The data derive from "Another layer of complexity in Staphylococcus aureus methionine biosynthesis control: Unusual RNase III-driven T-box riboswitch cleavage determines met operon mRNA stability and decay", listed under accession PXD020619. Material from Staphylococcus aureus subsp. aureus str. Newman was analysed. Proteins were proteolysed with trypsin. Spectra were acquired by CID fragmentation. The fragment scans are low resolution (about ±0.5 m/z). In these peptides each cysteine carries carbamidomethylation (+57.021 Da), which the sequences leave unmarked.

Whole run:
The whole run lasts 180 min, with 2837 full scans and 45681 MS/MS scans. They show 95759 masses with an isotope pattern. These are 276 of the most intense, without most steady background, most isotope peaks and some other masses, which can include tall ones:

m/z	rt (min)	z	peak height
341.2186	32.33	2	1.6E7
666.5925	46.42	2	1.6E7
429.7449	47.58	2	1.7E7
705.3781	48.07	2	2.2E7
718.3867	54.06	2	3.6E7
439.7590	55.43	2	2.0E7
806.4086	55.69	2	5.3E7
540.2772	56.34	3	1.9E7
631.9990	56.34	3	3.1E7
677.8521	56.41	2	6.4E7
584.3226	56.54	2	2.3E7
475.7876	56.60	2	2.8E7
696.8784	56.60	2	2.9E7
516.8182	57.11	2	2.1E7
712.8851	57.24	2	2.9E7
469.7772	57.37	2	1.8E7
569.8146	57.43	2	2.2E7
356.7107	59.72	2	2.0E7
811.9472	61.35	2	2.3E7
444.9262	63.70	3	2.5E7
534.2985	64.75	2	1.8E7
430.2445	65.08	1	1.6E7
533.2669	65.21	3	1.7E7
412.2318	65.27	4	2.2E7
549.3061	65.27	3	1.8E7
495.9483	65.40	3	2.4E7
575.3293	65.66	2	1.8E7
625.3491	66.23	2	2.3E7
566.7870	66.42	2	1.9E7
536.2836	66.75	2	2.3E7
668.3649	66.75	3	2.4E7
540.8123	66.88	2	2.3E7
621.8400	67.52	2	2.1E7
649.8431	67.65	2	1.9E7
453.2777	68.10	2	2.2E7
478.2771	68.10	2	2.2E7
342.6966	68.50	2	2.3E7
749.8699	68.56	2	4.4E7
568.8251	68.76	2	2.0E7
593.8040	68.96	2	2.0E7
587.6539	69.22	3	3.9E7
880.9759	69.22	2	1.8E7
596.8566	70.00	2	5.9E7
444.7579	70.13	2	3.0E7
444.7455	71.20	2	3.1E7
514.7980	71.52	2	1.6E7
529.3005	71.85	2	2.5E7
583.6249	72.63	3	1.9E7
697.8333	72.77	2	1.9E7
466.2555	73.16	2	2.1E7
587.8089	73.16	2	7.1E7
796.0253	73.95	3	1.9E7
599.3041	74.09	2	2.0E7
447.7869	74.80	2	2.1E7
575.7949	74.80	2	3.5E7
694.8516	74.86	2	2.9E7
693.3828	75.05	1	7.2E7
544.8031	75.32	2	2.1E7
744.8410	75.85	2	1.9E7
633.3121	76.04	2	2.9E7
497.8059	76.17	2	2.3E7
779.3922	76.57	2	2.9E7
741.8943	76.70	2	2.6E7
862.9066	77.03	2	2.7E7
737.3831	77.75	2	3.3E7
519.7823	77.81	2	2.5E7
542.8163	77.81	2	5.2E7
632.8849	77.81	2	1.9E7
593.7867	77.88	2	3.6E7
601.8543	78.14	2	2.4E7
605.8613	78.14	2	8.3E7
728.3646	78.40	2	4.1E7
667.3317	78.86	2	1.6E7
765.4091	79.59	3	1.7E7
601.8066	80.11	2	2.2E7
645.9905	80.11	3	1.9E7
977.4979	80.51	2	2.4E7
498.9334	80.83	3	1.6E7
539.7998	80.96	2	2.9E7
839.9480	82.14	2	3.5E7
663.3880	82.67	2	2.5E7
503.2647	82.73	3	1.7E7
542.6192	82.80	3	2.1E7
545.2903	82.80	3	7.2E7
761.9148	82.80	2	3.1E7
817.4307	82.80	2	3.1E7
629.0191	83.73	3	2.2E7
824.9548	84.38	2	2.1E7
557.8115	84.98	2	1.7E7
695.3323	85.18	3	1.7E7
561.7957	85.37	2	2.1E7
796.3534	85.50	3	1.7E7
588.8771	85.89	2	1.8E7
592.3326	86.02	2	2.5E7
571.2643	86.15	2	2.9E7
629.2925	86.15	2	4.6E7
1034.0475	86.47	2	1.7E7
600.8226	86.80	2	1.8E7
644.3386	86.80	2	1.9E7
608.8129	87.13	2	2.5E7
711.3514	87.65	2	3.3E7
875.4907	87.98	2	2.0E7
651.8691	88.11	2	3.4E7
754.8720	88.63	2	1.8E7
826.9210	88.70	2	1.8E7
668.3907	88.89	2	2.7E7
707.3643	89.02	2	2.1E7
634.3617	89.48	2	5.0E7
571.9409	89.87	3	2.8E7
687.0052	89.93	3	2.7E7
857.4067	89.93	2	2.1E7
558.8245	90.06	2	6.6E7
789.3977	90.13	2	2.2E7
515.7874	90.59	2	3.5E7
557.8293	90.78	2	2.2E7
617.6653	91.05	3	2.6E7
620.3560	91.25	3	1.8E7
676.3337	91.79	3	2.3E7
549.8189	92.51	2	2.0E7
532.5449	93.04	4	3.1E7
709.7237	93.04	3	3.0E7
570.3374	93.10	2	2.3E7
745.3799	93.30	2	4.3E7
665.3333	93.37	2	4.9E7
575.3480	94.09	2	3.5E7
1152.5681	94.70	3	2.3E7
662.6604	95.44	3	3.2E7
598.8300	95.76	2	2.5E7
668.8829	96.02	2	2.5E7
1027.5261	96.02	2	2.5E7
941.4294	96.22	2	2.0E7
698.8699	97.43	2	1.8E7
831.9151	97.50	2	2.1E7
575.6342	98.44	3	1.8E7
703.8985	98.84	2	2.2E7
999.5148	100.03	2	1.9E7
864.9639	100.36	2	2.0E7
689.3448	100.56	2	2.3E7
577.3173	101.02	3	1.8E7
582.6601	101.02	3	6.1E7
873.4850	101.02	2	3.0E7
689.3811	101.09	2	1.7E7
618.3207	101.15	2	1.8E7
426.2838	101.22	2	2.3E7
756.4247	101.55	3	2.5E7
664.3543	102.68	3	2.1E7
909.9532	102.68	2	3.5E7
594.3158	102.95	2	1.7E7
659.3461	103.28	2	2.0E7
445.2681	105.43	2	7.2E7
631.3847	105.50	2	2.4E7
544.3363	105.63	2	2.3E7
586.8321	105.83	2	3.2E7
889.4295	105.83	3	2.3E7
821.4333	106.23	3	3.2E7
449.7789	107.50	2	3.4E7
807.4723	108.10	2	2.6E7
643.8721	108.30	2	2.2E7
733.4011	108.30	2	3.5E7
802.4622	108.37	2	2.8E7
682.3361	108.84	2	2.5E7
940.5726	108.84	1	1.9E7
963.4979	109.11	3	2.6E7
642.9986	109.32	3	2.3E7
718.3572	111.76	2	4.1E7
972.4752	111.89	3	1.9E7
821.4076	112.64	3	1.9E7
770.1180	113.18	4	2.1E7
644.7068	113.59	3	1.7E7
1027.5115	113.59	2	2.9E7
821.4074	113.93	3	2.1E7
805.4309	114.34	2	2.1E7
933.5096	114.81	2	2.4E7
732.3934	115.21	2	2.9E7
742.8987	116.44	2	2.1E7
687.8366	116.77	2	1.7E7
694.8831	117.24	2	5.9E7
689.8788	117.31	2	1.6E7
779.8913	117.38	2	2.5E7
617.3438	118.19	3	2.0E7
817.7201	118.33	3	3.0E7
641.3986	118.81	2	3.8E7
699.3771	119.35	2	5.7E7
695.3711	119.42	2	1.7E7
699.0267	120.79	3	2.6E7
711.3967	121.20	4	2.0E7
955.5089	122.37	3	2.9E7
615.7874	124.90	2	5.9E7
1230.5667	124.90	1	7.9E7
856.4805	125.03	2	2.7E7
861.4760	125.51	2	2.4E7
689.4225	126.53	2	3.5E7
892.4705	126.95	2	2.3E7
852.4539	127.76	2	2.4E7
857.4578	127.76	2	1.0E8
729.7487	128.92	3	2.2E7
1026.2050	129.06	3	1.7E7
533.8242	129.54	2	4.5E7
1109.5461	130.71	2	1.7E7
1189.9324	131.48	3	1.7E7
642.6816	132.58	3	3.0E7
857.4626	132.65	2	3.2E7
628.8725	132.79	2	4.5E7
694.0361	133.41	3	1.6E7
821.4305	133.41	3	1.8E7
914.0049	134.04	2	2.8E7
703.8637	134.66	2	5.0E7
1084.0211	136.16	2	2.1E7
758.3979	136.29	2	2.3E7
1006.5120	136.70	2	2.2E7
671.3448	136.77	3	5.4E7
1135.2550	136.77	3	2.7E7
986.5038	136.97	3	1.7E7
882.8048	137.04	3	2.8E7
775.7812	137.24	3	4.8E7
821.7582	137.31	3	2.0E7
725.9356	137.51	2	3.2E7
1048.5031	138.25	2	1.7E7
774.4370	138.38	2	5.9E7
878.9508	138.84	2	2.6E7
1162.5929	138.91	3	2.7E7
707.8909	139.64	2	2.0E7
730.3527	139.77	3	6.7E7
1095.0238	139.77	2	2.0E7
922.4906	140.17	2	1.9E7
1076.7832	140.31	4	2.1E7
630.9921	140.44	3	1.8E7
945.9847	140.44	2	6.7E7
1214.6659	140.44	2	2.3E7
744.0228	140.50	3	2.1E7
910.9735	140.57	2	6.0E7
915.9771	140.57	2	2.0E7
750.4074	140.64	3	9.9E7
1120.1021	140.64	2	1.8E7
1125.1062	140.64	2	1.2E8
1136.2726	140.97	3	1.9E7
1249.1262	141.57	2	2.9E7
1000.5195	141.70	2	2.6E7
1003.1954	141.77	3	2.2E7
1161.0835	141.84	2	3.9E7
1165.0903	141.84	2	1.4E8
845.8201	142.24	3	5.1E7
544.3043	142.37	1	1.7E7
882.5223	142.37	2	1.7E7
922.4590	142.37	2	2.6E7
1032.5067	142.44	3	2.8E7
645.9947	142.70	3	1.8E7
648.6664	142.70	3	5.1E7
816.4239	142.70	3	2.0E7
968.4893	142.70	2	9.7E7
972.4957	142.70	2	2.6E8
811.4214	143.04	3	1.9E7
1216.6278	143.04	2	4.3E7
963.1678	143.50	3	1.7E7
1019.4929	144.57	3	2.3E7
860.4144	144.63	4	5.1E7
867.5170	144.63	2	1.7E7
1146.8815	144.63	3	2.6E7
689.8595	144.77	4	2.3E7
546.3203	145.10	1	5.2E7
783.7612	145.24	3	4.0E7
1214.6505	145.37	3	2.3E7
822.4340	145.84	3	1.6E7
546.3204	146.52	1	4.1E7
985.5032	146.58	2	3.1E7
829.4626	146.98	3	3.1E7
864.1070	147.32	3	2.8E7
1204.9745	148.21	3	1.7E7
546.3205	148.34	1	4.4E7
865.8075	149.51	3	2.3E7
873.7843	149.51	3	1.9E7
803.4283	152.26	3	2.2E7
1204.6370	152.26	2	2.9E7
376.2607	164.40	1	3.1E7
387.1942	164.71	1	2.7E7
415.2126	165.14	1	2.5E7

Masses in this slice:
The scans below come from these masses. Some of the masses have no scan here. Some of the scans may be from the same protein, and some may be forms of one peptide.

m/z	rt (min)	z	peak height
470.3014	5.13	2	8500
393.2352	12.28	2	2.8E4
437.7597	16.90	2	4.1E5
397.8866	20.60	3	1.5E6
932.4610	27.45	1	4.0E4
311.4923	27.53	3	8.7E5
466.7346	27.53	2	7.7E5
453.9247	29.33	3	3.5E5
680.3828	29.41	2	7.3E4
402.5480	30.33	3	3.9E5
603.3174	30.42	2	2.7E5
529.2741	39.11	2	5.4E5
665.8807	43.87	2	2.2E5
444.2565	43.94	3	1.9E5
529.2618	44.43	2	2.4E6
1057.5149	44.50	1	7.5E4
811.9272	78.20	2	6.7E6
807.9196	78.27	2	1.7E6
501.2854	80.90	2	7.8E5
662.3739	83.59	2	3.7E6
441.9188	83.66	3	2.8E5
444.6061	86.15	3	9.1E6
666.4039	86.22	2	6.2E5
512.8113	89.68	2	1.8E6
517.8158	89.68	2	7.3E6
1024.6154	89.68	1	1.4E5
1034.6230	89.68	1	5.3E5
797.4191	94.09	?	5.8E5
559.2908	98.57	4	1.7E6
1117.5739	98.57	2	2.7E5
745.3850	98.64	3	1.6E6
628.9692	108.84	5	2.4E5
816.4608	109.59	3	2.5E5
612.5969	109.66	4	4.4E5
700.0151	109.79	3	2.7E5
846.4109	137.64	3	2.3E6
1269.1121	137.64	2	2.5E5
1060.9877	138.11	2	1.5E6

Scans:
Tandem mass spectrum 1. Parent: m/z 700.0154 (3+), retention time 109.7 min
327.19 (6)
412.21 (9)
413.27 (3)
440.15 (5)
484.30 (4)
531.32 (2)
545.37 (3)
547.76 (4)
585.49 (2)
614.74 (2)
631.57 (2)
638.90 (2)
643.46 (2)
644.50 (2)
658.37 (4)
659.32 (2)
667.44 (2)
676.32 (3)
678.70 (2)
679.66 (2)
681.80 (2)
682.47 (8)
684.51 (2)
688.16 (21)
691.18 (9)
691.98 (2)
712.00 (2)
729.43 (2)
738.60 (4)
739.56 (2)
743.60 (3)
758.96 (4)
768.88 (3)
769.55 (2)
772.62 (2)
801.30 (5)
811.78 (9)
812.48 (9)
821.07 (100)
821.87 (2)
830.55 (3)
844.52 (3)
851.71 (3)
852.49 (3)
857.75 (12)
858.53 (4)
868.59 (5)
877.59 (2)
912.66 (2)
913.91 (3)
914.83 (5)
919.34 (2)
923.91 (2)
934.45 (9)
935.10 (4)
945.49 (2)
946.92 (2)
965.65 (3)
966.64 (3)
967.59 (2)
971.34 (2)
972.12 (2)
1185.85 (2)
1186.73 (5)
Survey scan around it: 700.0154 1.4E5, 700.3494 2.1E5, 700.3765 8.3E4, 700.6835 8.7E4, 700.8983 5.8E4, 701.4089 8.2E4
Best candidate: ETGGLPDAEK[Label:13C(6)15N(2)]FDTAINEFK[Label:13C(6)15N(2)] [0.99]
From: ATP synthase subunit alpha (atpA, A6QIU9)
Ions assigned: y14 2+ 821.07, y14-H2O 2+ 811.78, y7-H2O or y14-NH3 2+ 812.48, y17 2+ 934.45, b4-H2O 327.19, y5 658.37, y7 830.55, y4 545.37, y6 729.43, y13 2+ 772.62, y15 2+ 877.59, y8 945.49, y5 iso1 659.32

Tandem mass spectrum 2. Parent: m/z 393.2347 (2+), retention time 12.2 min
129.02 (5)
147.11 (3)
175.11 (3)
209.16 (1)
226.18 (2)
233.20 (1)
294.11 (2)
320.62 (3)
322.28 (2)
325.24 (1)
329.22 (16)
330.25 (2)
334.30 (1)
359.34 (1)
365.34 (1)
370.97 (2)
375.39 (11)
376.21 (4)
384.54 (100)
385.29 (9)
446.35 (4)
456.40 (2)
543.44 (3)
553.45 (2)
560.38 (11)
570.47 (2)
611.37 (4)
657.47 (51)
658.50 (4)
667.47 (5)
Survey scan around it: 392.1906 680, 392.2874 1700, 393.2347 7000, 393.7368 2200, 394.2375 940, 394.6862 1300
Best candidate: KPNSALR [0.99]
From: Small ribosomal subunit protein uS12 (rpsL, A6QEJ7)
Ions assigned: parent-H2O 2+ 384.54, y6 657.47, y6 2+ 329.22, y5 560.38, y6 iso1 658.50, y4 446.35, b6 611.37, y5-NH3 543.44, y1 175.11, b2 226.18

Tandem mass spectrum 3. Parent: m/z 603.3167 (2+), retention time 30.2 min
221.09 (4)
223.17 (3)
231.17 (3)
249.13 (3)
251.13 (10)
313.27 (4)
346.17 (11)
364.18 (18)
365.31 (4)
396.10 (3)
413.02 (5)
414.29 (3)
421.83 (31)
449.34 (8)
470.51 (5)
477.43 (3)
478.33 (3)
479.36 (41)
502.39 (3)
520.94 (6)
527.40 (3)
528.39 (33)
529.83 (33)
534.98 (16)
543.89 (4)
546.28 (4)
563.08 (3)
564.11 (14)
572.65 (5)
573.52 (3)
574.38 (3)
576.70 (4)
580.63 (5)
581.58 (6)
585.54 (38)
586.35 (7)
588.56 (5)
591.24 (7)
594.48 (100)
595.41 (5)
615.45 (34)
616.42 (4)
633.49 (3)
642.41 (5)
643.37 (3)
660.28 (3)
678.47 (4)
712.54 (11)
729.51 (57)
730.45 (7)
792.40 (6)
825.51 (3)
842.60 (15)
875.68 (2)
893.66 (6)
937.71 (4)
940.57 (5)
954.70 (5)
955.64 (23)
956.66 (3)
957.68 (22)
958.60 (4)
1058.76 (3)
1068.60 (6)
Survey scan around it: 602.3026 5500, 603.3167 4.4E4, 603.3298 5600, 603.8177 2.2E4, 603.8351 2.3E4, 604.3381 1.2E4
Best candidate: FTDLNSPQKR [0.99]
From: Small ribosomal subunit protein uS12 (rpsL, A6QEJ7)
Ions assigned: parent-H2O 2+ 594.48, y6 729.51, y8 2+ 479.36, y5 615.45, y4 528.39, y9 2+ 529.83, y7 2+ 421.83, y8 957.68, b3 364.18, y7 842.60, b3-H2O 346.17, y6-NH3 712.54, a4 449.34, y6 iso1 730.45, y8-NH3 940.57, b6 678.47, y8 iso1 958.60, y5 iso1 616.42, b2-H2O 231.17, b4 477.43, y7-NH3 825.51, b5-NH3 574.38, y9 1058.76, b2 249.13, b6-H2O 660.28, y3-NH3 414.29

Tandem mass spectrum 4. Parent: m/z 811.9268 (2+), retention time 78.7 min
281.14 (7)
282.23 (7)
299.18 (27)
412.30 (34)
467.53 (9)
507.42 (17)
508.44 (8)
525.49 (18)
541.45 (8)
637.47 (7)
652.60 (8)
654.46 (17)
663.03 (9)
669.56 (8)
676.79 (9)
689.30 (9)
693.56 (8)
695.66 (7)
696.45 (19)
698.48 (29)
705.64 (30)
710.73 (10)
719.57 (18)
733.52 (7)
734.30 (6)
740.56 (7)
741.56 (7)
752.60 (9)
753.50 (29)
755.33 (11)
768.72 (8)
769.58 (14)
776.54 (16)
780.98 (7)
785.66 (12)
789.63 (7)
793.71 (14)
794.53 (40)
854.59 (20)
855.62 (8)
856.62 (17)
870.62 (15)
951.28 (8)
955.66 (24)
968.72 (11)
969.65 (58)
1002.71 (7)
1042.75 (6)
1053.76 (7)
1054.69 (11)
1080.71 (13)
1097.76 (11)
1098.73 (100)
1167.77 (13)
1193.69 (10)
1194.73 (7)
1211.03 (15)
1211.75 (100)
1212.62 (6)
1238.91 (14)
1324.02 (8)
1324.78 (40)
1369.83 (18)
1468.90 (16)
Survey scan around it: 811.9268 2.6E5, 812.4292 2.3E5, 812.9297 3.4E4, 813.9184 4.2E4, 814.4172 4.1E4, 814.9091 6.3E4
Best candidate: NALIIEDTGDNNVVK[Label:13C(6)15N(2)] [0.99]
From: Transcription elongation factor GreA (greA, A6QHF1)
Ions assigned: y11 1211.75, y10 1098.73, y9 969.65, y12 1324.78, b4 412.30, y7 753.50, b3 299.18, y8 854.59, y6 696.45, y13 2+ 719.57, b13 1369.83, b5 525.49, b6 654.46, b5-H2O 507.42, b14 1468.90, b8 870.62, b7 769.58, y10-H2O 1080.71, y14 2+ 755.33, y13-H2O 2+ 710.73, y11-H2O 1193.69, y4 467.53, b7-NH3 752.60, y12 2+ 663.03, y8 iso1 855.62, b6-NH3 637.47, b10 1042.75, y11 iso1 1212.62

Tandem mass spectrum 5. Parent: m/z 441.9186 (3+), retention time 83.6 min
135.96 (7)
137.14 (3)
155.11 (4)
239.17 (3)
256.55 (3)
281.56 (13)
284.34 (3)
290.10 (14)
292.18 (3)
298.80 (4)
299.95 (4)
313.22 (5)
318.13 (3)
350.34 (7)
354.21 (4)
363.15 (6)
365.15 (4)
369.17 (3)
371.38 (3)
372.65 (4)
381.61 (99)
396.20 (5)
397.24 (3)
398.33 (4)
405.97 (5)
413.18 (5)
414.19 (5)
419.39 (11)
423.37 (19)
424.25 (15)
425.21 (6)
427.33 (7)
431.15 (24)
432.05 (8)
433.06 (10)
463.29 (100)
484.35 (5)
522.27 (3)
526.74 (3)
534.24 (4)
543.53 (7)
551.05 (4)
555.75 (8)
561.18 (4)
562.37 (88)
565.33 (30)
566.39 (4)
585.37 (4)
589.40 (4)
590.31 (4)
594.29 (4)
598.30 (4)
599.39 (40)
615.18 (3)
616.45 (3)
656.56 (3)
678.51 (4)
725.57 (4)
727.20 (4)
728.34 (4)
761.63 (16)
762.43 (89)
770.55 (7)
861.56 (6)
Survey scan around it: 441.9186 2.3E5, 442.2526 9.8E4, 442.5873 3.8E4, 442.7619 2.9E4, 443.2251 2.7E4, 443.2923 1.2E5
Best candidate: HVLIVYDDLTK[Label:13C(6)15N(2)] [0.99]
From: ATP synthase subunit alpha (atpA, A6QIU9)
Ions assigned: b4 463.29, y6 2+ 381.61, y6 762.43, b5 562.37, y5 599.39, y7 2+ 431.15, b5 2+ 281.56, b3 350.34, y7 861.56, y4 484.35, b6 725.57, y1 155.11, y3 369.17

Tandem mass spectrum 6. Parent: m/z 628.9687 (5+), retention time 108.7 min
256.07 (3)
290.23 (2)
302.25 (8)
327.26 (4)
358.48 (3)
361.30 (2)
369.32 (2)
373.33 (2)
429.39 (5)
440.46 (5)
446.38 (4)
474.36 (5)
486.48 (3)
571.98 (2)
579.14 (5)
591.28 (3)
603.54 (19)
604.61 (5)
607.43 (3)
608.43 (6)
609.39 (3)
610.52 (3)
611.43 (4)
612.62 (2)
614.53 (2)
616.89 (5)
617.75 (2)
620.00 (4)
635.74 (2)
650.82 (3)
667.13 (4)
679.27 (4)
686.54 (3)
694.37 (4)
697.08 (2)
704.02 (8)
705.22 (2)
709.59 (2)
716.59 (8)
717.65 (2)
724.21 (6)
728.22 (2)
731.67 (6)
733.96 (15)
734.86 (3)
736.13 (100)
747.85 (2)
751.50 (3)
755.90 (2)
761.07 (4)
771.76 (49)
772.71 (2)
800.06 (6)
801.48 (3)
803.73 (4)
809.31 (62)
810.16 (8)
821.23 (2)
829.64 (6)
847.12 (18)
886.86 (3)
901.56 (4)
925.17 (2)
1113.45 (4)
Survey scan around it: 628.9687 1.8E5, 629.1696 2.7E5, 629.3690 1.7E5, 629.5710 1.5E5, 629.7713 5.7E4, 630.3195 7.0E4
Best candidate: TVEVLK[Label:13C(6)15N(2)]QDQNK[Label:13C(6)15N(2)]PLPVEHQVLIIYALTK[Label:13C(6)15N(2)] [0.80]
From: ATP synthase subunit alpha (atpA, A6QIU9), if the peptide is right
Ions assigned: b21 3+ 809.31, b20 3+ 771.76, y5 603.54, b22 3+ 847.12, b19 3+ 733.96, a3 302.25, y6 716.59, y7 829.64, b4 429.39, y4 440.46, y5 iso1 604.61, y6 iso1 717.65, y3 369.32

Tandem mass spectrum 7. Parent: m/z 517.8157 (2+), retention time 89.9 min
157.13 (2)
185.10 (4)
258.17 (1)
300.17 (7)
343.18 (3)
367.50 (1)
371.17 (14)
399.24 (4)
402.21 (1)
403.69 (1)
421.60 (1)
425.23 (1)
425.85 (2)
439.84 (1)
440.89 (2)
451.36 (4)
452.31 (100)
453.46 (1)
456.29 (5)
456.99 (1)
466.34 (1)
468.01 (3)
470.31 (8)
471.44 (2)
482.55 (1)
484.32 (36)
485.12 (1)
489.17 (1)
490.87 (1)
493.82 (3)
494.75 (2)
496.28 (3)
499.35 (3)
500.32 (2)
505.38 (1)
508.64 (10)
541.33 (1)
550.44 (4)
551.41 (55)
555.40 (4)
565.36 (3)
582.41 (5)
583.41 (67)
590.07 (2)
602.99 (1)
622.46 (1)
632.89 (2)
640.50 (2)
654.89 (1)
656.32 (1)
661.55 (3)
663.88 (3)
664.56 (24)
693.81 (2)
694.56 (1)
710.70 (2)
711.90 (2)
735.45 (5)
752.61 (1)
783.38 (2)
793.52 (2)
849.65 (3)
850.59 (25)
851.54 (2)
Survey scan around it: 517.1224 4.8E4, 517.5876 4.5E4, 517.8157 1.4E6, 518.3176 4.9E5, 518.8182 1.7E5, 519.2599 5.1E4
Best candidate: AIDALVPIGR[Label:13C(6)15N(4)] [0.99]
From: ATP synthase subunit alpha (atpA, A6QIU9)
Ions assigned: y4 452.31, b6 583.41, y5 551.41, b5 484.32, y8 or b9 850.59, y6 664.56, b4 371.17, parent-H2O 2+ 508.64, b3 300.17, a5 456.29, y7 735.45, a6 555.40, a4 343.18, b6-H2O 565.36, b8 793.52, y4 iso1 453.46

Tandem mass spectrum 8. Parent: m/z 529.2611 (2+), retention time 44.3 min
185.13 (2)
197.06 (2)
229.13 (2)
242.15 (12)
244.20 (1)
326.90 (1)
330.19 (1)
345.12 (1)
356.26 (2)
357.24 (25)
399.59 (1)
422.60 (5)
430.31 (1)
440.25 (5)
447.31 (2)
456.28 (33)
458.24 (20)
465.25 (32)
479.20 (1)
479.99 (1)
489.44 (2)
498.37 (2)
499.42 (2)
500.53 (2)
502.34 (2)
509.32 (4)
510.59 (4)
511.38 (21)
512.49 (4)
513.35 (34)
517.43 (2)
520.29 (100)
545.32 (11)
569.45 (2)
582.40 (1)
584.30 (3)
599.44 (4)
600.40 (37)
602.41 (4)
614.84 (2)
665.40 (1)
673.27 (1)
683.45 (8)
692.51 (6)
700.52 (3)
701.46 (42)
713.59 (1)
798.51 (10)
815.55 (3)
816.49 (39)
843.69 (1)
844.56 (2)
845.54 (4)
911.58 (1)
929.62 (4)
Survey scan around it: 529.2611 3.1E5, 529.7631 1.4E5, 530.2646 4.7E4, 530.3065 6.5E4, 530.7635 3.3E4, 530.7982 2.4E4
Best candidate: GALDTSGVDGR[Label:13C(6)15N(4)] [0.99]
From: Small ribosomal subunit protein uS12 (rpsL, A6QEJ7)
Ions assigned: parent-H2O 2+ 520.29, y7 701.46, y8 816.49, y6 600.40, y5 513.35, y4 456.28, y9 2+ 465.25, y3 or b4 357.24, b5 458.24, y2 or b3 242.15, b6 545.32, b9-H2O or y8-H2O 798.51, b8-H2O or y7-H2O 683.45, b5-H2O 440.25, y9 929.62, a10 845.54, b7 602.41, b7-H2O 584.30, a6 517.43

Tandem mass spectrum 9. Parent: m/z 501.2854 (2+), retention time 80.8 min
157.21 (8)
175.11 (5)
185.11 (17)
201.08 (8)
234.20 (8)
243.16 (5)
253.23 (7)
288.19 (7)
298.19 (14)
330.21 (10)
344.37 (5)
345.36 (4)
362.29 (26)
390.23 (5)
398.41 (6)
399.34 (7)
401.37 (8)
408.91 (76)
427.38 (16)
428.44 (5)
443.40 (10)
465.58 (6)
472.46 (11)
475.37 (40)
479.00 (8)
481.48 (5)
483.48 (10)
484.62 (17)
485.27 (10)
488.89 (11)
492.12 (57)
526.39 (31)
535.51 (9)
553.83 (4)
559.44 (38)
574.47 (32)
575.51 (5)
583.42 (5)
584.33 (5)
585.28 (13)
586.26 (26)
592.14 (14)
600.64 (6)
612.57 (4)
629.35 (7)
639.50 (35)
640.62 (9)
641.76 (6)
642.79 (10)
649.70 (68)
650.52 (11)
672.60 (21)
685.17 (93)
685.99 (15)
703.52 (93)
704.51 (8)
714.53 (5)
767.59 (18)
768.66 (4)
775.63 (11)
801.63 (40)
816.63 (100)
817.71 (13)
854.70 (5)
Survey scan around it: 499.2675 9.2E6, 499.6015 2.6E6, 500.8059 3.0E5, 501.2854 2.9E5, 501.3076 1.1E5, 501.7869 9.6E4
Best candidate: AEEISALLR [0.90]
From: ATP synthase subunit alpha (atpA, A6QIU9)
Ions assigned: parent-H2O 2+ 492.12, y7 801.63, y5 559.44, y6 672.60, y4 472.46, b3 330.21, b4 443.40, b2 201.08, y3 401.37, y1-H2O 157.21, y2 288.19, b7 714.53, b6-H2O 583.42, y1 175.11

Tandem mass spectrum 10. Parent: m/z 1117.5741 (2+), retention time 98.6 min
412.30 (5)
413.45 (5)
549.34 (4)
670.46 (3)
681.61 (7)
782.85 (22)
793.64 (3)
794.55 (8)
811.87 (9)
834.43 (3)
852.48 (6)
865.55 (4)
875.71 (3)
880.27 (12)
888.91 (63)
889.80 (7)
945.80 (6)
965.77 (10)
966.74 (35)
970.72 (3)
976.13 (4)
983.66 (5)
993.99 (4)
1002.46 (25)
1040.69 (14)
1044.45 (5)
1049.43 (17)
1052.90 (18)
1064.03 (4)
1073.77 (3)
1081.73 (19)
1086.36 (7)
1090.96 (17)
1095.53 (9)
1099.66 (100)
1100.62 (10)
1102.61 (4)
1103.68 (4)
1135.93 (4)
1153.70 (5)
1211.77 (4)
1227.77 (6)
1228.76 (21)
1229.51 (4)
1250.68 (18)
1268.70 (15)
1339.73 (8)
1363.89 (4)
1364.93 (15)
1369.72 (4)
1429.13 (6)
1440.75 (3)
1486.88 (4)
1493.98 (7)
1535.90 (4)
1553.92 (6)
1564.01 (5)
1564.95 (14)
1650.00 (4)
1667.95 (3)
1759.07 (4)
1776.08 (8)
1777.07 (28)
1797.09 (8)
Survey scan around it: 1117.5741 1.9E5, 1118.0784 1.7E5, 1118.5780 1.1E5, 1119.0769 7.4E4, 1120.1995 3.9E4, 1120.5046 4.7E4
Against scan 1, this peptide measures about 136.11 Da heavier. Shifted by that mass: that scan's y4 to 681.61 (y5 here), y5 to 794.55 (y6 here), y6 to 865.55 (y7 here), y7 to 966.74 (y8 here), y8 to 1081.73 (y9 here).
Best candidate: ETGGLPDAEK[Label:13C(6)15N(2)]FDTAINEFK[Label:13C(6)15N(2)]K[Label:13C(6)15N(2)] [0.99]
From: ATP synthase subunit alpha (atpA, A6QIU9)
Ions assigned: y15 2+ 888.91, y8 966.74, y15 1777.07, y18 2+ 1002.46, y10 1228.76, y9 1081.73, b12-H2O 1250.68, y11 1364.93, b12 1268.70, y13 1564.95, b19 2+ 1040.69, y15-H2O 2+ 880.27, b17 1797.09, y6 794.55, y5 681.61, y12 1493.98, b9-H2O 852.48, y16 2+ 945.80, b15 1553.92, b11 1153.70, y15-H2O 1759.07, y10-NH3 1211.77, y7 865.55, b16-H2O 1650.00, b13 1369.72, b15-H2O 1535.90, b14 1440.75, b16 1667.95, b7 670.46

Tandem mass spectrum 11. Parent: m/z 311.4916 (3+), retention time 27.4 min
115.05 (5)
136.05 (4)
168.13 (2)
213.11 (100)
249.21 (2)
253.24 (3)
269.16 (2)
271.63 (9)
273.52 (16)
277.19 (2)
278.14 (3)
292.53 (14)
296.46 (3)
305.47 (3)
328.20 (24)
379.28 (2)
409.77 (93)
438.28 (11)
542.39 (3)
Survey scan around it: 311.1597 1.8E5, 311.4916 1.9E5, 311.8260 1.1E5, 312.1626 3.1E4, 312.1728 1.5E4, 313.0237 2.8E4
Best candidate: GGYLYHGR[Label:13C(6)15N(4)] [0.99]
From: Large ribosomal subunit protein uL18 (rplR, A6QJ76)
Ions assigned: y6 2+ 409.77, y5 2+ 328.20, y6 3+ 273.52, y7 3+ 292.53, y7 2+ 438.28, y4 2+ 271.63, b2 115.05, imm. Y 136.05, b3 278.14, y4 542.39, y3 379.28

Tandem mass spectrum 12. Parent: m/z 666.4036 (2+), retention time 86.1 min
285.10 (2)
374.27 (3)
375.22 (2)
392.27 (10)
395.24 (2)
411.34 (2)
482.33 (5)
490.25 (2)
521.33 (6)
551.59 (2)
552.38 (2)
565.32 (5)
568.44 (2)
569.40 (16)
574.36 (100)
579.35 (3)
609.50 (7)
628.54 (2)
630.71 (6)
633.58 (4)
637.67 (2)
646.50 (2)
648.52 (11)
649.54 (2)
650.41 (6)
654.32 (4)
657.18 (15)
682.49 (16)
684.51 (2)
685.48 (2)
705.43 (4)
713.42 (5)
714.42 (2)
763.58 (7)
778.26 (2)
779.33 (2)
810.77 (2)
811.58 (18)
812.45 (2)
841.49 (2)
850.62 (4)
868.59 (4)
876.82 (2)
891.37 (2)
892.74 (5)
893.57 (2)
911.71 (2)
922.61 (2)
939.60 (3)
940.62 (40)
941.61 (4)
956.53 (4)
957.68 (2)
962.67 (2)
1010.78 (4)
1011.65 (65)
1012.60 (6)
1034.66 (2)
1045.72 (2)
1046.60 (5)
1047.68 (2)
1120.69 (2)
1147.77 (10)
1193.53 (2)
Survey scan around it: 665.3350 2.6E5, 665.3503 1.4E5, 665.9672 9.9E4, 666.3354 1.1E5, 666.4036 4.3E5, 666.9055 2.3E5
Best candidate: AIK[Label:13C(6)15N(2)]AEEISALLR[Label:13C(6)15N(4)] [0.99]
From: ATP synthase subunit alpha (atpA, A6QIU9)
Ions assigned: y10 2+ or b11 2+ 574.36, y9 1011.65, y8 940.62, y7 811.58, y5 569.40, y6 682.49, parent-H2O 2+ 657.18, y10 or b11 1147.77, b4 392.27, b7 763.58, b6 650.41, b5 521.33, y9 iso1 1012.60, y4 482.33, y8 iso1 941.61, b8 850.62, b4-H2O 374.27, y7 iso1 812.45, y3 411.34, b10 1034.66, y8-H2O 922.61

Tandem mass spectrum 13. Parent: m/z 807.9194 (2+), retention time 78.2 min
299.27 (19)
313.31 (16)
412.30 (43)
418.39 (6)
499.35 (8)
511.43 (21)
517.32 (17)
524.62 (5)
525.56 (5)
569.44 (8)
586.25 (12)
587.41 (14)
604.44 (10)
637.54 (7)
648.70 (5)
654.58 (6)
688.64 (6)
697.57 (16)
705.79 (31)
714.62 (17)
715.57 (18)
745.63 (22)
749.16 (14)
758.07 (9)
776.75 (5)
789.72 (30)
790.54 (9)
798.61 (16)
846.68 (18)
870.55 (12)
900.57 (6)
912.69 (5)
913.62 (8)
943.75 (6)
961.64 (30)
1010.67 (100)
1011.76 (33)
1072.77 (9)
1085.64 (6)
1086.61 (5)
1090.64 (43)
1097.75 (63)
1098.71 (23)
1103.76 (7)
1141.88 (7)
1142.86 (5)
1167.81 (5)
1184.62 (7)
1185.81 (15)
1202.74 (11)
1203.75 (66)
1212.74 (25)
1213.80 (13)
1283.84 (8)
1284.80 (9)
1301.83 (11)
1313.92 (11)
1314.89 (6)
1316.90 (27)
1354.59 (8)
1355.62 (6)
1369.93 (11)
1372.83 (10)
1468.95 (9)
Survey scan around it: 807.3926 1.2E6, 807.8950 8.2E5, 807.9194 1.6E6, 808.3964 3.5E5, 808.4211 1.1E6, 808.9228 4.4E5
Compared with scan 4, the neutral mass is about 8.01 Da lighter. Recurring here: scan 4's b3, b4, b6, b8, b13 and b14. Shifted by that mass: that scan's y6 to 688.64, y7 to 745.63, y8 to 846.68, y9 to 961.64, y10 to 1090.64.
Best candidate: NALIIEDTGDNNVVK [0.99]
From: Transcription elongation factor GreA (greA, A6QHF1)
Ions assigned: y11 1203.75, b4 412.30, y10 1090.64, y9 961.64, y12 1316.90, y7 745.63, b3 299.27, y8 846.68, y13 2+ 715.57, y11-H2O 1185.81, b8 870.55, b13 1369.93, b14 1468.95, b6-NH3 637.54, y6 688.64, y9-H2O 943.75, b6 654.58

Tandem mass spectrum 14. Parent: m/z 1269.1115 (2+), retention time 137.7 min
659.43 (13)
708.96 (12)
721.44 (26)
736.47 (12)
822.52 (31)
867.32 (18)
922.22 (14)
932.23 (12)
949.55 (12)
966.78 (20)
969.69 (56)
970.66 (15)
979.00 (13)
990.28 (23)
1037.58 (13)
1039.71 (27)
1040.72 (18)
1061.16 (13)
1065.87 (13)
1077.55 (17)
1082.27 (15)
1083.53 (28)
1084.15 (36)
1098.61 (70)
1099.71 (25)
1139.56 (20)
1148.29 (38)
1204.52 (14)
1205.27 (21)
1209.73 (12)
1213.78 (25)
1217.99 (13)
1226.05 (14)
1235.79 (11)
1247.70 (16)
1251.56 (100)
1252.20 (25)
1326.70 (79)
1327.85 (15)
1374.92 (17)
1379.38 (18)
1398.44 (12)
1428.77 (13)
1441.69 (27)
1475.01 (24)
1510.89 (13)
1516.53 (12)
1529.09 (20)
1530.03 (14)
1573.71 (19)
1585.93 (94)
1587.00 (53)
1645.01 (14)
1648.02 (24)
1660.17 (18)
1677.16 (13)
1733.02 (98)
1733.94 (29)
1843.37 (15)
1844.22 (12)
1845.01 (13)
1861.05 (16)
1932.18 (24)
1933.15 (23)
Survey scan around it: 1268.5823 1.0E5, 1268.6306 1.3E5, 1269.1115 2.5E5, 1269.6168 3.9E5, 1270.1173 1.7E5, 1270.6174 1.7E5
Best candidate: ELESFAQFGSDLDEFTASK[Label:13C(6)15N(2)]LER[Label:13C(6)15N(4)] [0.99]
From: ATP synthase subunit alpha (atpA, A6QIU9)
Ions assigned: y15 1733.02, y14 1585.93, y11 1326.70, y9 1098.61, y8 969.69, y14 iso1 1587.00, y20 2+ 1148.29, y7 822.52, y15 iso1 1733.94, y12 1441.69, y6 721.44, y9 iso1 1099.71, y10 1213.78, y17 1932.18, y17 iso1 1933.15, y13 1529.09, y17 2+ 966.78, y15 2+ 867.32, y16 1861.05, y8 iso1 970.66, y11 iso1 1327.85, y13 iso1 1530.03, y13-H2O 1510.89, b6-H2O 659.43

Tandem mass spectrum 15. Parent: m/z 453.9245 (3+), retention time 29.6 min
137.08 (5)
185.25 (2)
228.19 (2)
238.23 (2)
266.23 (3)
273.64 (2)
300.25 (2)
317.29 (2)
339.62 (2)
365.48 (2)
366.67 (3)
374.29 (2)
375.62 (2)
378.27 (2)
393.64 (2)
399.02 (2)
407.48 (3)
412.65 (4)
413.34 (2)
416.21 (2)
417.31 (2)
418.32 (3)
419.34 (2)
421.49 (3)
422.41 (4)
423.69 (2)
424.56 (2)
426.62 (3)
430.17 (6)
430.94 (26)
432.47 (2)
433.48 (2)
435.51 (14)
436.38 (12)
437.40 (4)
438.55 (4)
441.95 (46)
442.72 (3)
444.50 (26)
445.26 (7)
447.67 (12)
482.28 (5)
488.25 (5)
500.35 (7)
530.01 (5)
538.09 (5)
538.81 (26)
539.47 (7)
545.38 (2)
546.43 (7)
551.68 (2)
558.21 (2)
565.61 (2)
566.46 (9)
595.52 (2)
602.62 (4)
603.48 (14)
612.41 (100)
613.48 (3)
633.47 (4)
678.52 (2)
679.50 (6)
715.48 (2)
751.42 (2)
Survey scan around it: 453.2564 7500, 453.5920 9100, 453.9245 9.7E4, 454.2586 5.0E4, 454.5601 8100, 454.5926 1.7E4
Best candidate: K[Label:13C(6)15N(2)]FTDLNSPQK[Label:13C(6)15N(2)]R[Label:13C(6)15N(4)] [0.99]
From: Small ribosomal subunit protein uS12 (rpsL, A6QEJ7)
Ions assigned: y10 2+ 612.41, y7 2+ 430.94, y9 2+ 538.81, y10-H2O 2+ 603.48, b4 500.35, y4 546.43, b4-H2O 482.28, y5 633.47, b2-H2O 266.23, y5 2+ 317.29, y1 185.25

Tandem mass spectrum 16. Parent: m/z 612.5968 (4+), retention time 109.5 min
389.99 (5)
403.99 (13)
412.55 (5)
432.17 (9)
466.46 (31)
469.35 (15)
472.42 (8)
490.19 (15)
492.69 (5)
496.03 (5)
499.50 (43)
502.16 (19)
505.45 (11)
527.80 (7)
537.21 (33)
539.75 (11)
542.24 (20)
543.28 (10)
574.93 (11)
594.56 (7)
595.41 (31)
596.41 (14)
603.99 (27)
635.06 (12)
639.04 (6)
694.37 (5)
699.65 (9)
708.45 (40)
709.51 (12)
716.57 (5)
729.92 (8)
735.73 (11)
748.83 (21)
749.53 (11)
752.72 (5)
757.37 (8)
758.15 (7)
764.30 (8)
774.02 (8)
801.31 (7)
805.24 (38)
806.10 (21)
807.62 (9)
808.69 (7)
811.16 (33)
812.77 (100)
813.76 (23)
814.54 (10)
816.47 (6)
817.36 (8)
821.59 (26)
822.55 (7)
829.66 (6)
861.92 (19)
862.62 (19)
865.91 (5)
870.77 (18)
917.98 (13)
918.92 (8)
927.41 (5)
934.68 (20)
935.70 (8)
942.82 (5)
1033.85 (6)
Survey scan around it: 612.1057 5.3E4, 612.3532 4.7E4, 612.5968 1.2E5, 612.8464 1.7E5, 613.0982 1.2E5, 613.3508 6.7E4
Best candidate: QDQNKPLPVEHQVLIIYALTK [0.99]
From: ATP synthase subunit alpha (atpA, A6QIU9)
Ions assigned: y14 2+ 812.77, y6 708.45, b14-H2O 2+ 805.24, y5 595.41, y7 821.59, y8 934.68, y14 3+ 542.24, b15 2+ 870.77, y5 iso1 596.41, y16 2+ or b16-H2O 2+ 917.98, b11-H2O 2+ 635.06, y6 iso1 709.51, y19 3+ 735.73, y4 432.17, b13 2+ 757.37, y13 2+ 764.30, y8 iso1 935.70, y7 iso1 822.55, y9 1033.85, b6-NH3 694.37

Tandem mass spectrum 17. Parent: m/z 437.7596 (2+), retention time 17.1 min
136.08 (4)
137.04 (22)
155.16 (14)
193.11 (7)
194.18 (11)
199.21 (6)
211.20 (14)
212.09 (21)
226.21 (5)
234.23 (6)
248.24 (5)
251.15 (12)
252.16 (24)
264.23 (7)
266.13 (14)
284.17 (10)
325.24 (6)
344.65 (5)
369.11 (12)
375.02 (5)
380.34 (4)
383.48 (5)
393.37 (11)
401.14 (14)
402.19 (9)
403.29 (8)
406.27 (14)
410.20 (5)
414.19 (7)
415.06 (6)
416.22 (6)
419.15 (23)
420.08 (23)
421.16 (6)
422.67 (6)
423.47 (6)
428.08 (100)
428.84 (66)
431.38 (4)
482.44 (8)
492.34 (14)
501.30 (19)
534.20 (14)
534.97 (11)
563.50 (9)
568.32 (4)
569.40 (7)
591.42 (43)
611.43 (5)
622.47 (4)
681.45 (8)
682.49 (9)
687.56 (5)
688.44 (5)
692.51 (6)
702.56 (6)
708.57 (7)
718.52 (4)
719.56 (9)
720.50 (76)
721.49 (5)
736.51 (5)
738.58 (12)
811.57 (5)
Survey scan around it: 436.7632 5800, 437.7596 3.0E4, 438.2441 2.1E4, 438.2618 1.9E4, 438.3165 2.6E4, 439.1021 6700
Best candidate: R[Label:13C(6)15N(4)]PEVVEK[Label:13C(6)15N(2)] [0.99]
From: Transcription elongation factor GreA (greA, A6QHF1)
Ions assigned: b6 720.50, b5 591.42, b4 492.34, y1 155.16, b3 393.37, y2 284.17, y4 482.44, b2 264.23, y6 708.57, b6 iso1 721.49, y5 611.43

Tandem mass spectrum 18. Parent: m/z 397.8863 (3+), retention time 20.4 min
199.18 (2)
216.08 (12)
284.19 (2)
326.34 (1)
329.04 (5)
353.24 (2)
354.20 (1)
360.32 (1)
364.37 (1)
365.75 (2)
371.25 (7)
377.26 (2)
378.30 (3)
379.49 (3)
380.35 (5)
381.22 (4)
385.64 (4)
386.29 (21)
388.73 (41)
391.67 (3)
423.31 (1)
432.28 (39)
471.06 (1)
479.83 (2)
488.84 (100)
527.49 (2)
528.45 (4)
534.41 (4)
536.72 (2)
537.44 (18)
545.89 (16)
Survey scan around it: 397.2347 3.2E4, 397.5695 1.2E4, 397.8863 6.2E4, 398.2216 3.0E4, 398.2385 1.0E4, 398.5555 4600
Best candidate: TNLSGTAEK[Label:13C(6)15N(2)]PR[Label:13C(6)15N(4)] [0.99]
From: Large ribosomal subunit protein uL18 (rplR, A6QJ76)
Ions assigned: y9 2+ 488.84, y7 2+ 388.73, y8 2+ 432.28, y10 2+ 545.89, b2 216.08, b3 329.04

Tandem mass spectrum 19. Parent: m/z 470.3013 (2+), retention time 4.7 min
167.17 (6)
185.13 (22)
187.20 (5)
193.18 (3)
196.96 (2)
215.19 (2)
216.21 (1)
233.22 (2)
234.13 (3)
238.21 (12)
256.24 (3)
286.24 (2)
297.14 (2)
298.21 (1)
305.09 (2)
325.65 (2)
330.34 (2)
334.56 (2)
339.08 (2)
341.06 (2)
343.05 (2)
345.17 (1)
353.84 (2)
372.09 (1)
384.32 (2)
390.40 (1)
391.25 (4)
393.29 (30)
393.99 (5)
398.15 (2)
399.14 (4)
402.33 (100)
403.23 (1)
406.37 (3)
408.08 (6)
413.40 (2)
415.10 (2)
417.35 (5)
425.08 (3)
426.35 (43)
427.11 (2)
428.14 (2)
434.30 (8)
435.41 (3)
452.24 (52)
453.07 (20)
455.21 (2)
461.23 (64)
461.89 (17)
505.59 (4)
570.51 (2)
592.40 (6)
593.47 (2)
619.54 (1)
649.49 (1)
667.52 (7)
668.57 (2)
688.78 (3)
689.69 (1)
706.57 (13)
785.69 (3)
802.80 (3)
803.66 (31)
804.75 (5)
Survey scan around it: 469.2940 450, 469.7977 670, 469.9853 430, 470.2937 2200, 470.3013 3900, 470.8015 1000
Best candidate: K[Label:13C(6)15N(2)]PNSALR[Label:13C(6)15N(4)]K[Label:13C(6)15N(2)] [0.99]
From: Small ribosomal subunit protein uS12 (rpsL, A6QEJ7)
Ions assigned: y7 2+ 402.33, parent-H2O 2+ 461.23, y7 803.66, b7 2+ or y7-H2O 2+ 393.29, y6 706.57, y3 434.30, y5 592.40, y7 iso1 804.75, b2 234.13, y5 iso1 593.47

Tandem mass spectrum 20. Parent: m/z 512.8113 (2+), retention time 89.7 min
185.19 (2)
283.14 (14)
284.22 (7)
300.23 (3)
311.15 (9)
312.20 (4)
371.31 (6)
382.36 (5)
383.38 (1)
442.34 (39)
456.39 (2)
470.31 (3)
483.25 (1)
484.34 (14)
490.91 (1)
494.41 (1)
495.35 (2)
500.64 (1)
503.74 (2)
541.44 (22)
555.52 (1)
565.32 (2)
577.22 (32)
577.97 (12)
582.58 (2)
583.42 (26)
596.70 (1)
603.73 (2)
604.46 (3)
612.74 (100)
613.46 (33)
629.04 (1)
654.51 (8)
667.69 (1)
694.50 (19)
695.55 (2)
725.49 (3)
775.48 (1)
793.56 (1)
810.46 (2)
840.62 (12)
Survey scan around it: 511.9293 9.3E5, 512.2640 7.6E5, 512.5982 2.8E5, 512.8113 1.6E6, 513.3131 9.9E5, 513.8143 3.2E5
Compared with scan 7, the neutral mass is about 10.01 Da lighter. Recurring here: scan 7's b3, b4, b5, b6 and b8. Shifted by that mass: that scan's y4 to 442.34, y5 to 541.44, y6 to 654.51, y7 to 725.49.
Best candidate: AIDALVPIGR [0.99]
From: ATP synthase subunit alpha (atpA, A6QIU9)
Ions assigned: y4 442.34, b6 583.42, y5 541.44, b5 484.34, y8 840.62, y6 654.51, b4 371.31, y7 725.49, b3 300.23, a5 456.39, b8 793.56

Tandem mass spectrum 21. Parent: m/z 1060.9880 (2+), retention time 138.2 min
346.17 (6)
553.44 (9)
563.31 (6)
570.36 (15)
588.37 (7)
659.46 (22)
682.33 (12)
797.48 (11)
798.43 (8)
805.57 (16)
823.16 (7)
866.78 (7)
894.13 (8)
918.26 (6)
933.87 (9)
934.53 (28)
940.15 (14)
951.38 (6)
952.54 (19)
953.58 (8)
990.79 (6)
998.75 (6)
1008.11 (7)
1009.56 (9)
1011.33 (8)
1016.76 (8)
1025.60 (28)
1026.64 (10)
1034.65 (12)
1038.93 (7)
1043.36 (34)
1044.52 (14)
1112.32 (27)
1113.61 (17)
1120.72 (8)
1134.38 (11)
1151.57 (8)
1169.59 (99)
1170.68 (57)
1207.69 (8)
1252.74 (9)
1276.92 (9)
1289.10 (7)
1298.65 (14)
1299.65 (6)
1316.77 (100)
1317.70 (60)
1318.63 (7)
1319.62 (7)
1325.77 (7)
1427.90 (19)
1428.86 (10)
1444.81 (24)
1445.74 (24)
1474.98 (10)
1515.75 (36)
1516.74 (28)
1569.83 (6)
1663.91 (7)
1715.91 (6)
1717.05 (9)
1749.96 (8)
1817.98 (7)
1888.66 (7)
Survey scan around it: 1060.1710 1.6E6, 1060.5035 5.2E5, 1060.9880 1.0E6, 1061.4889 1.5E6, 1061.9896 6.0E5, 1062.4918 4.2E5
Against scan 14, this peptide measures about 416.25 Da lighter. Moved by the same mass: scan 14's y8 to 553.44 (y5 here), y9 to 682.33 (y6 here), y10 to 797.48 (y7 here), y12 to 1025.60 (y9 here), y14 to 1169.59 (y11 here).
Best candidate: ELESFAQFGSDLDEFTASK [0.99]
From: ATP synthase subunit alpha (atpA, A6QIU9)
Ions assigned: y12 1316.77, y11 1169.59, y12 iso1 1317.70, y11 iso1 1170.68, y14 1515.75, b8-H2O 934.53, y9 1025.60, y14 iso1 1516.74, y13 iso1 1445.74, y13 1444.81, b6-H2O 659.46, b8 952.54, b7 805.57, y17 2+ 940.15, y12-H2O 1298.65, y6 682.33, y7 797.48, y9 iso1 1026.64, b9 1009.56, y5 553.44, y11-H2O 1151.57, y16 1749.96, b8 iso1 953.58, b5-H2O 588.37, y15-H2O 2+ 823.16, b15 1715.91

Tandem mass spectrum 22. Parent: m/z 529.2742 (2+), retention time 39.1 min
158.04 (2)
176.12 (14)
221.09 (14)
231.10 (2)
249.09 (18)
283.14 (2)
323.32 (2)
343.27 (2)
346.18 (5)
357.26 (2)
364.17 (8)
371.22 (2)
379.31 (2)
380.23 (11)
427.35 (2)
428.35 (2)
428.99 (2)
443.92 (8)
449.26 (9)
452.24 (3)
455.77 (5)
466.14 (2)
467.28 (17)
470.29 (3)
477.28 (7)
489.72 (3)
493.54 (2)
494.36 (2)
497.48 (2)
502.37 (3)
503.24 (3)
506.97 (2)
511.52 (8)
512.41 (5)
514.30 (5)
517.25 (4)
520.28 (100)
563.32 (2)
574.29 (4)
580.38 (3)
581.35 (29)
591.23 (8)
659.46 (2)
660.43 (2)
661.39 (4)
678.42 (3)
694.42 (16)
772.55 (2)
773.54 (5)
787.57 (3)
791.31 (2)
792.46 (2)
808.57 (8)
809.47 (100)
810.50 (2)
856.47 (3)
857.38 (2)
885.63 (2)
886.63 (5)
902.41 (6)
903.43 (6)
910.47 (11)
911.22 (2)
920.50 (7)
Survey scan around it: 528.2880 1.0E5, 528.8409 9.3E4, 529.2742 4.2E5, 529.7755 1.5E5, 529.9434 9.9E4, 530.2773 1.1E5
Compared with scan 3, this peptide measures about 148.09 Da lighter. Shared peaks include that scan's b2, b3, b4 and b6. Moved by the same mass: that scan's y4 to 380.23 (y3 here), y5 to 467.28 (y4 here), y6 to 581.35 (y5 here), y7 to 694.42 (y6 here), y8 to 809.47 (y7 here).
Best candidate: FTDLNSPQK[Label:13C(6)15N(2)] [0.99]
From: Small ribosomal subunit protein uS12 (rpsL, A6QEJ7)
Ions assigned: y7 809.47, parent-H2O 2+ 520.28, y5 581.35, b2 249.09, y4 467.28, y6 694.42, a2 221.09, y3 380.23, y8 910.47, y4-H2O or a4 449.26, b3 364.17, b5 591.23, b4 477.28, b8 903.43, b3-H2O 346.18, y8 2+ 455.77, b6-NH3 661.39, b5-NH3 574.29, b6 678.42, b2-H2O 231.10, y2 283.14, y7 iso1 810.50

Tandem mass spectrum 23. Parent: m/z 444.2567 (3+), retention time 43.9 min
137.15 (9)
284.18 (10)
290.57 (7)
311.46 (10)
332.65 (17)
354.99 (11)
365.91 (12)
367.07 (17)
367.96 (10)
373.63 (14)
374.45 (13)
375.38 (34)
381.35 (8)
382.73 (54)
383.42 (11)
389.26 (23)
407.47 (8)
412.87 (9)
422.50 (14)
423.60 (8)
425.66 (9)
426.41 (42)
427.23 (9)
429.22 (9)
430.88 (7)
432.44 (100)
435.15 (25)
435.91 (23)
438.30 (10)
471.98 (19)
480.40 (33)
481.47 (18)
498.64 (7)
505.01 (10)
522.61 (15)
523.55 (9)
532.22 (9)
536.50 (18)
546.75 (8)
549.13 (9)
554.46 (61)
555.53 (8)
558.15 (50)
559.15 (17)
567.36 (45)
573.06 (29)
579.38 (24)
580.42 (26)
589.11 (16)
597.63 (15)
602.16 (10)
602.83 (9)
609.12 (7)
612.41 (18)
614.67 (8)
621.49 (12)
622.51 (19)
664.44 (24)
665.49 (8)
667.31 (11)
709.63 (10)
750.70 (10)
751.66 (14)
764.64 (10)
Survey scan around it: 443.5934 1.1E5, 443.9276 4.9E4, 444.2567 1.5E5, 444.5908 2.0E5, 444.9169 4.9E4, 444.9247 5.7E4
Best candidate: K[Label:13C(6)15N(2)]SVDEPLQTGIK[Label:13C(6)15N(2)] [0.99]
From: ATP synthase subunit alpha (atpA, A6QIU9)
Ions assigned: y5 554.46, y7 2+ 382.73, b5 567.36, y4 426.41, b6 664.44, b7 2+ 389.26, b11 2+ or y11-H2O 2+ 589.11, b4 438.30, y9 2+ 505.01, y7 764.64, y4 iso1 427.23, y5 iso1 555.53, b6 iso1 665.49

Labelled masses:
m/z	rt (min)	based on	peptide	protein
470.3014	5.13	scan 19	K[Label:13C(6)15N(2)]PNSALR[Label:13C(6)15N(4)]K[Label:13C(6)15N(2)]	rpsL
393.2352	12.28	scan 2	KPNSALR	rpsL
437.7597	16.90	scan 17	R[Label:13C(6)15N(4)]PEVVEK[Label:13C(6)15N(2)]	greA
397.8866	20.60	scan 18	TNLSGTAEK[Label:13C(6)15N(2)]PR[Label:13C(6)15N(4)]	rplR
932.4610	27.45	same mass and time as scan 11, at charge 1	GGYLYHGR[Label:13C(6)15N(4)]	rplR
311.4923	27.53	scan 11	GGYLYHGR[Label:13C(6)15N(4)]	rplR
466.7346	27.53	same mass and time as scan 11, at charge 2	GGYLYHGR[Label:13C(6)15N(4)]	rplR
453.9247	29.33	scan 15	K[Label:13C(6)15N(2)]FTDLNSPQK[Label:13C(6)15N(2)]R[Label:13C(6)15N(4)]	rpsL
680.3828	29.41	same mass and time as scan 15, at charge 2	K[Label:13C(6)15N(2)]FTDLNSPQK[Label:13C(6)15N(2)]R[Label:13C(6)15N(4)]	rpsL
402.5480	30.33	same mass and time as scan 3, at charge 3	FTDLNSPQKR	rpsL
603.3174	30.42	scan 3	FTDLNSPQKR	rpsL
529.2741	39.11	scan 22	FTDLNSPQK[Label:13C(6)15N(2)]	rpsL
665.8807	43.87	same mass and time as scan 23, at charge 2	K[Label:13C(6)15N(2)]SVDEPLQTGIK[Label:13C(6)15N(2)]	atpA
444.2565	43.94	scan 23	K[Label:13C(6)15N(2)]SVDEPLQTGIK[Label:13C(6)15N(2)]	atpA
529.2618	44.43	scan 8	GALDTSGVDGR[Label:13C(6)15N(4)]	rpsL
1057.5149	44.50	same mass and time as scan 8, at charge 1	GALDTSGVDGR[Label:13C(6)15N(4)]	rpsL
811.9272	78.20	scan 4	NALIIEDTGDNNVVK[Label:13C(6)15N(2)]	greA
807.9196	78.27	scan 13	NALIIEDTGDNNVVK	greA
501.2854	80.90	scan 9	AEEISALLR	atpA
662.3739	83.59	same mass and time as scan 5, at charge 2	HVLIVYDDLTK[Label:13C(6)15N(2)]	atpA
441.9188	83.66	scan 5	HVLIVYDDLTK[Label:13C(6)15N(2)]	atpA
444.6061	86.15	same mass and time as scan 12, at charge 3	AIK[Label:13C(6)15N(2)]AEEISALLR[Label:13C(6)15N(4)]	atpA
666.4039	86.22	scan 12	AIK[Label:13C(6)15N(2)]AEEISALLR[Label:13C(6)15N(4)]	atpA
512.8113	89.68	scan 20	AIDALVPIGR	atpA
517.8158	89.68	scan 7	AIDALVPIGR[Label:13C(6)15N(4)]	atpA
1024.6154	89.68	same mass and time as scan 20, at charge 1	AIDALVPIGR	atpA
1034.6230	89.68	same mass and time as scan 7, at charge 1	AIDALVPIGR[Label:13C(6)15N(4)]	atpA
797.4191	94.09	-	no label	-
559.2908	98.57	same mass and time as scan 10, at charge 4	ETGGLPDAEK[Label:13C(6)15N(2)]FDTAINEFK[Label:13C(6)15N(2)]K[Label:13C(6)15N(2)]	atpA
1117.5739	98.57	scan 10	ETGGLPDAEK[Label:13C(6)15N(2)]FDTAINEFK[Label:13C(6)15N(2)]K[Label:13C(6)15N(2)]	atpA
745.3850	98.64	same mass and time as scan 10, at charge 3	ETGGLPDAEK[Label:13C(6)15N(2)]FDTAINEFK[Label:13C(6)15N(2)]K[Label:13C(6)15N(2)]	atpA
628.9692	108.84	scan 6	TVEVLK[Label:13C(6)15N(2)]QDQNK[Label:13C(6)15N(2)]PLPVEHQVLIIYALTK[Label:13C(6)15N(2)] (uncertain)	atpA, if the peptide is right
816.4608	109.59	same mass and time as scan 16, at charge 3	QDQNKPLPVEHQVLIIYALTK	atpA
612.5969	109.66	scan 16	QDQNKPLPVEHQVLIIYALTK	atpA
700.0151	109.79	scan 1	ETGGLPDAEK[Label:13C(6)15N(2)]FDTAINEFK[Label:13C(6)15N(2)]	atpA
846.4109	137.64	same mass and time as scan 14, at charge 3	ELESFAQFGSDLDEFTASK[Label:13C(6)15N(2)]LER[Label:13C(6)15N(4)]	atpA
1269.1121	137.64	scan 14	ELESFAQFGSDLDEFTASK[Label:13C(6)15N(2)]LER[Label:13C(6)15N(4)]	atpA
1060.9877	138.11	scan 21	ELESFAQFGSDLDEFTASK	atpA

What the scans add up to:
- Scans 1, 5, 7, 9, 10, 12, 14, 16, 20, 21 and 23: 10 peptides of ATP synthase subunit alpha (atpA, A6QIU9). These scans cover residues 2-13, 140-161, 255-265, 391-412, 422-442 and 477-496 of its 502 residues. Scan 6 may belong here too.
- Scans 2, 3, 8, 15, 19 and 22: 6 peptides of Small ribosomal subunit protein uS12 (rpsL, A6QEJ7). These scans cover residues 34-44, 57-64 and 113-123 of its 137 residues.
- Scans 4, 13 and 17: 2 peptides of Transcription elongation factor GreA (greA, A6QHF1). These scans cover residues 29-35 and 74-88 of its 158 residues.
- Scans 11 and 18: 2 peptides of Large ribosomal subunit protein uL18 (rplR, A6QJ76). These scans cover residues 20-30 and 97-104 of its 119 residues.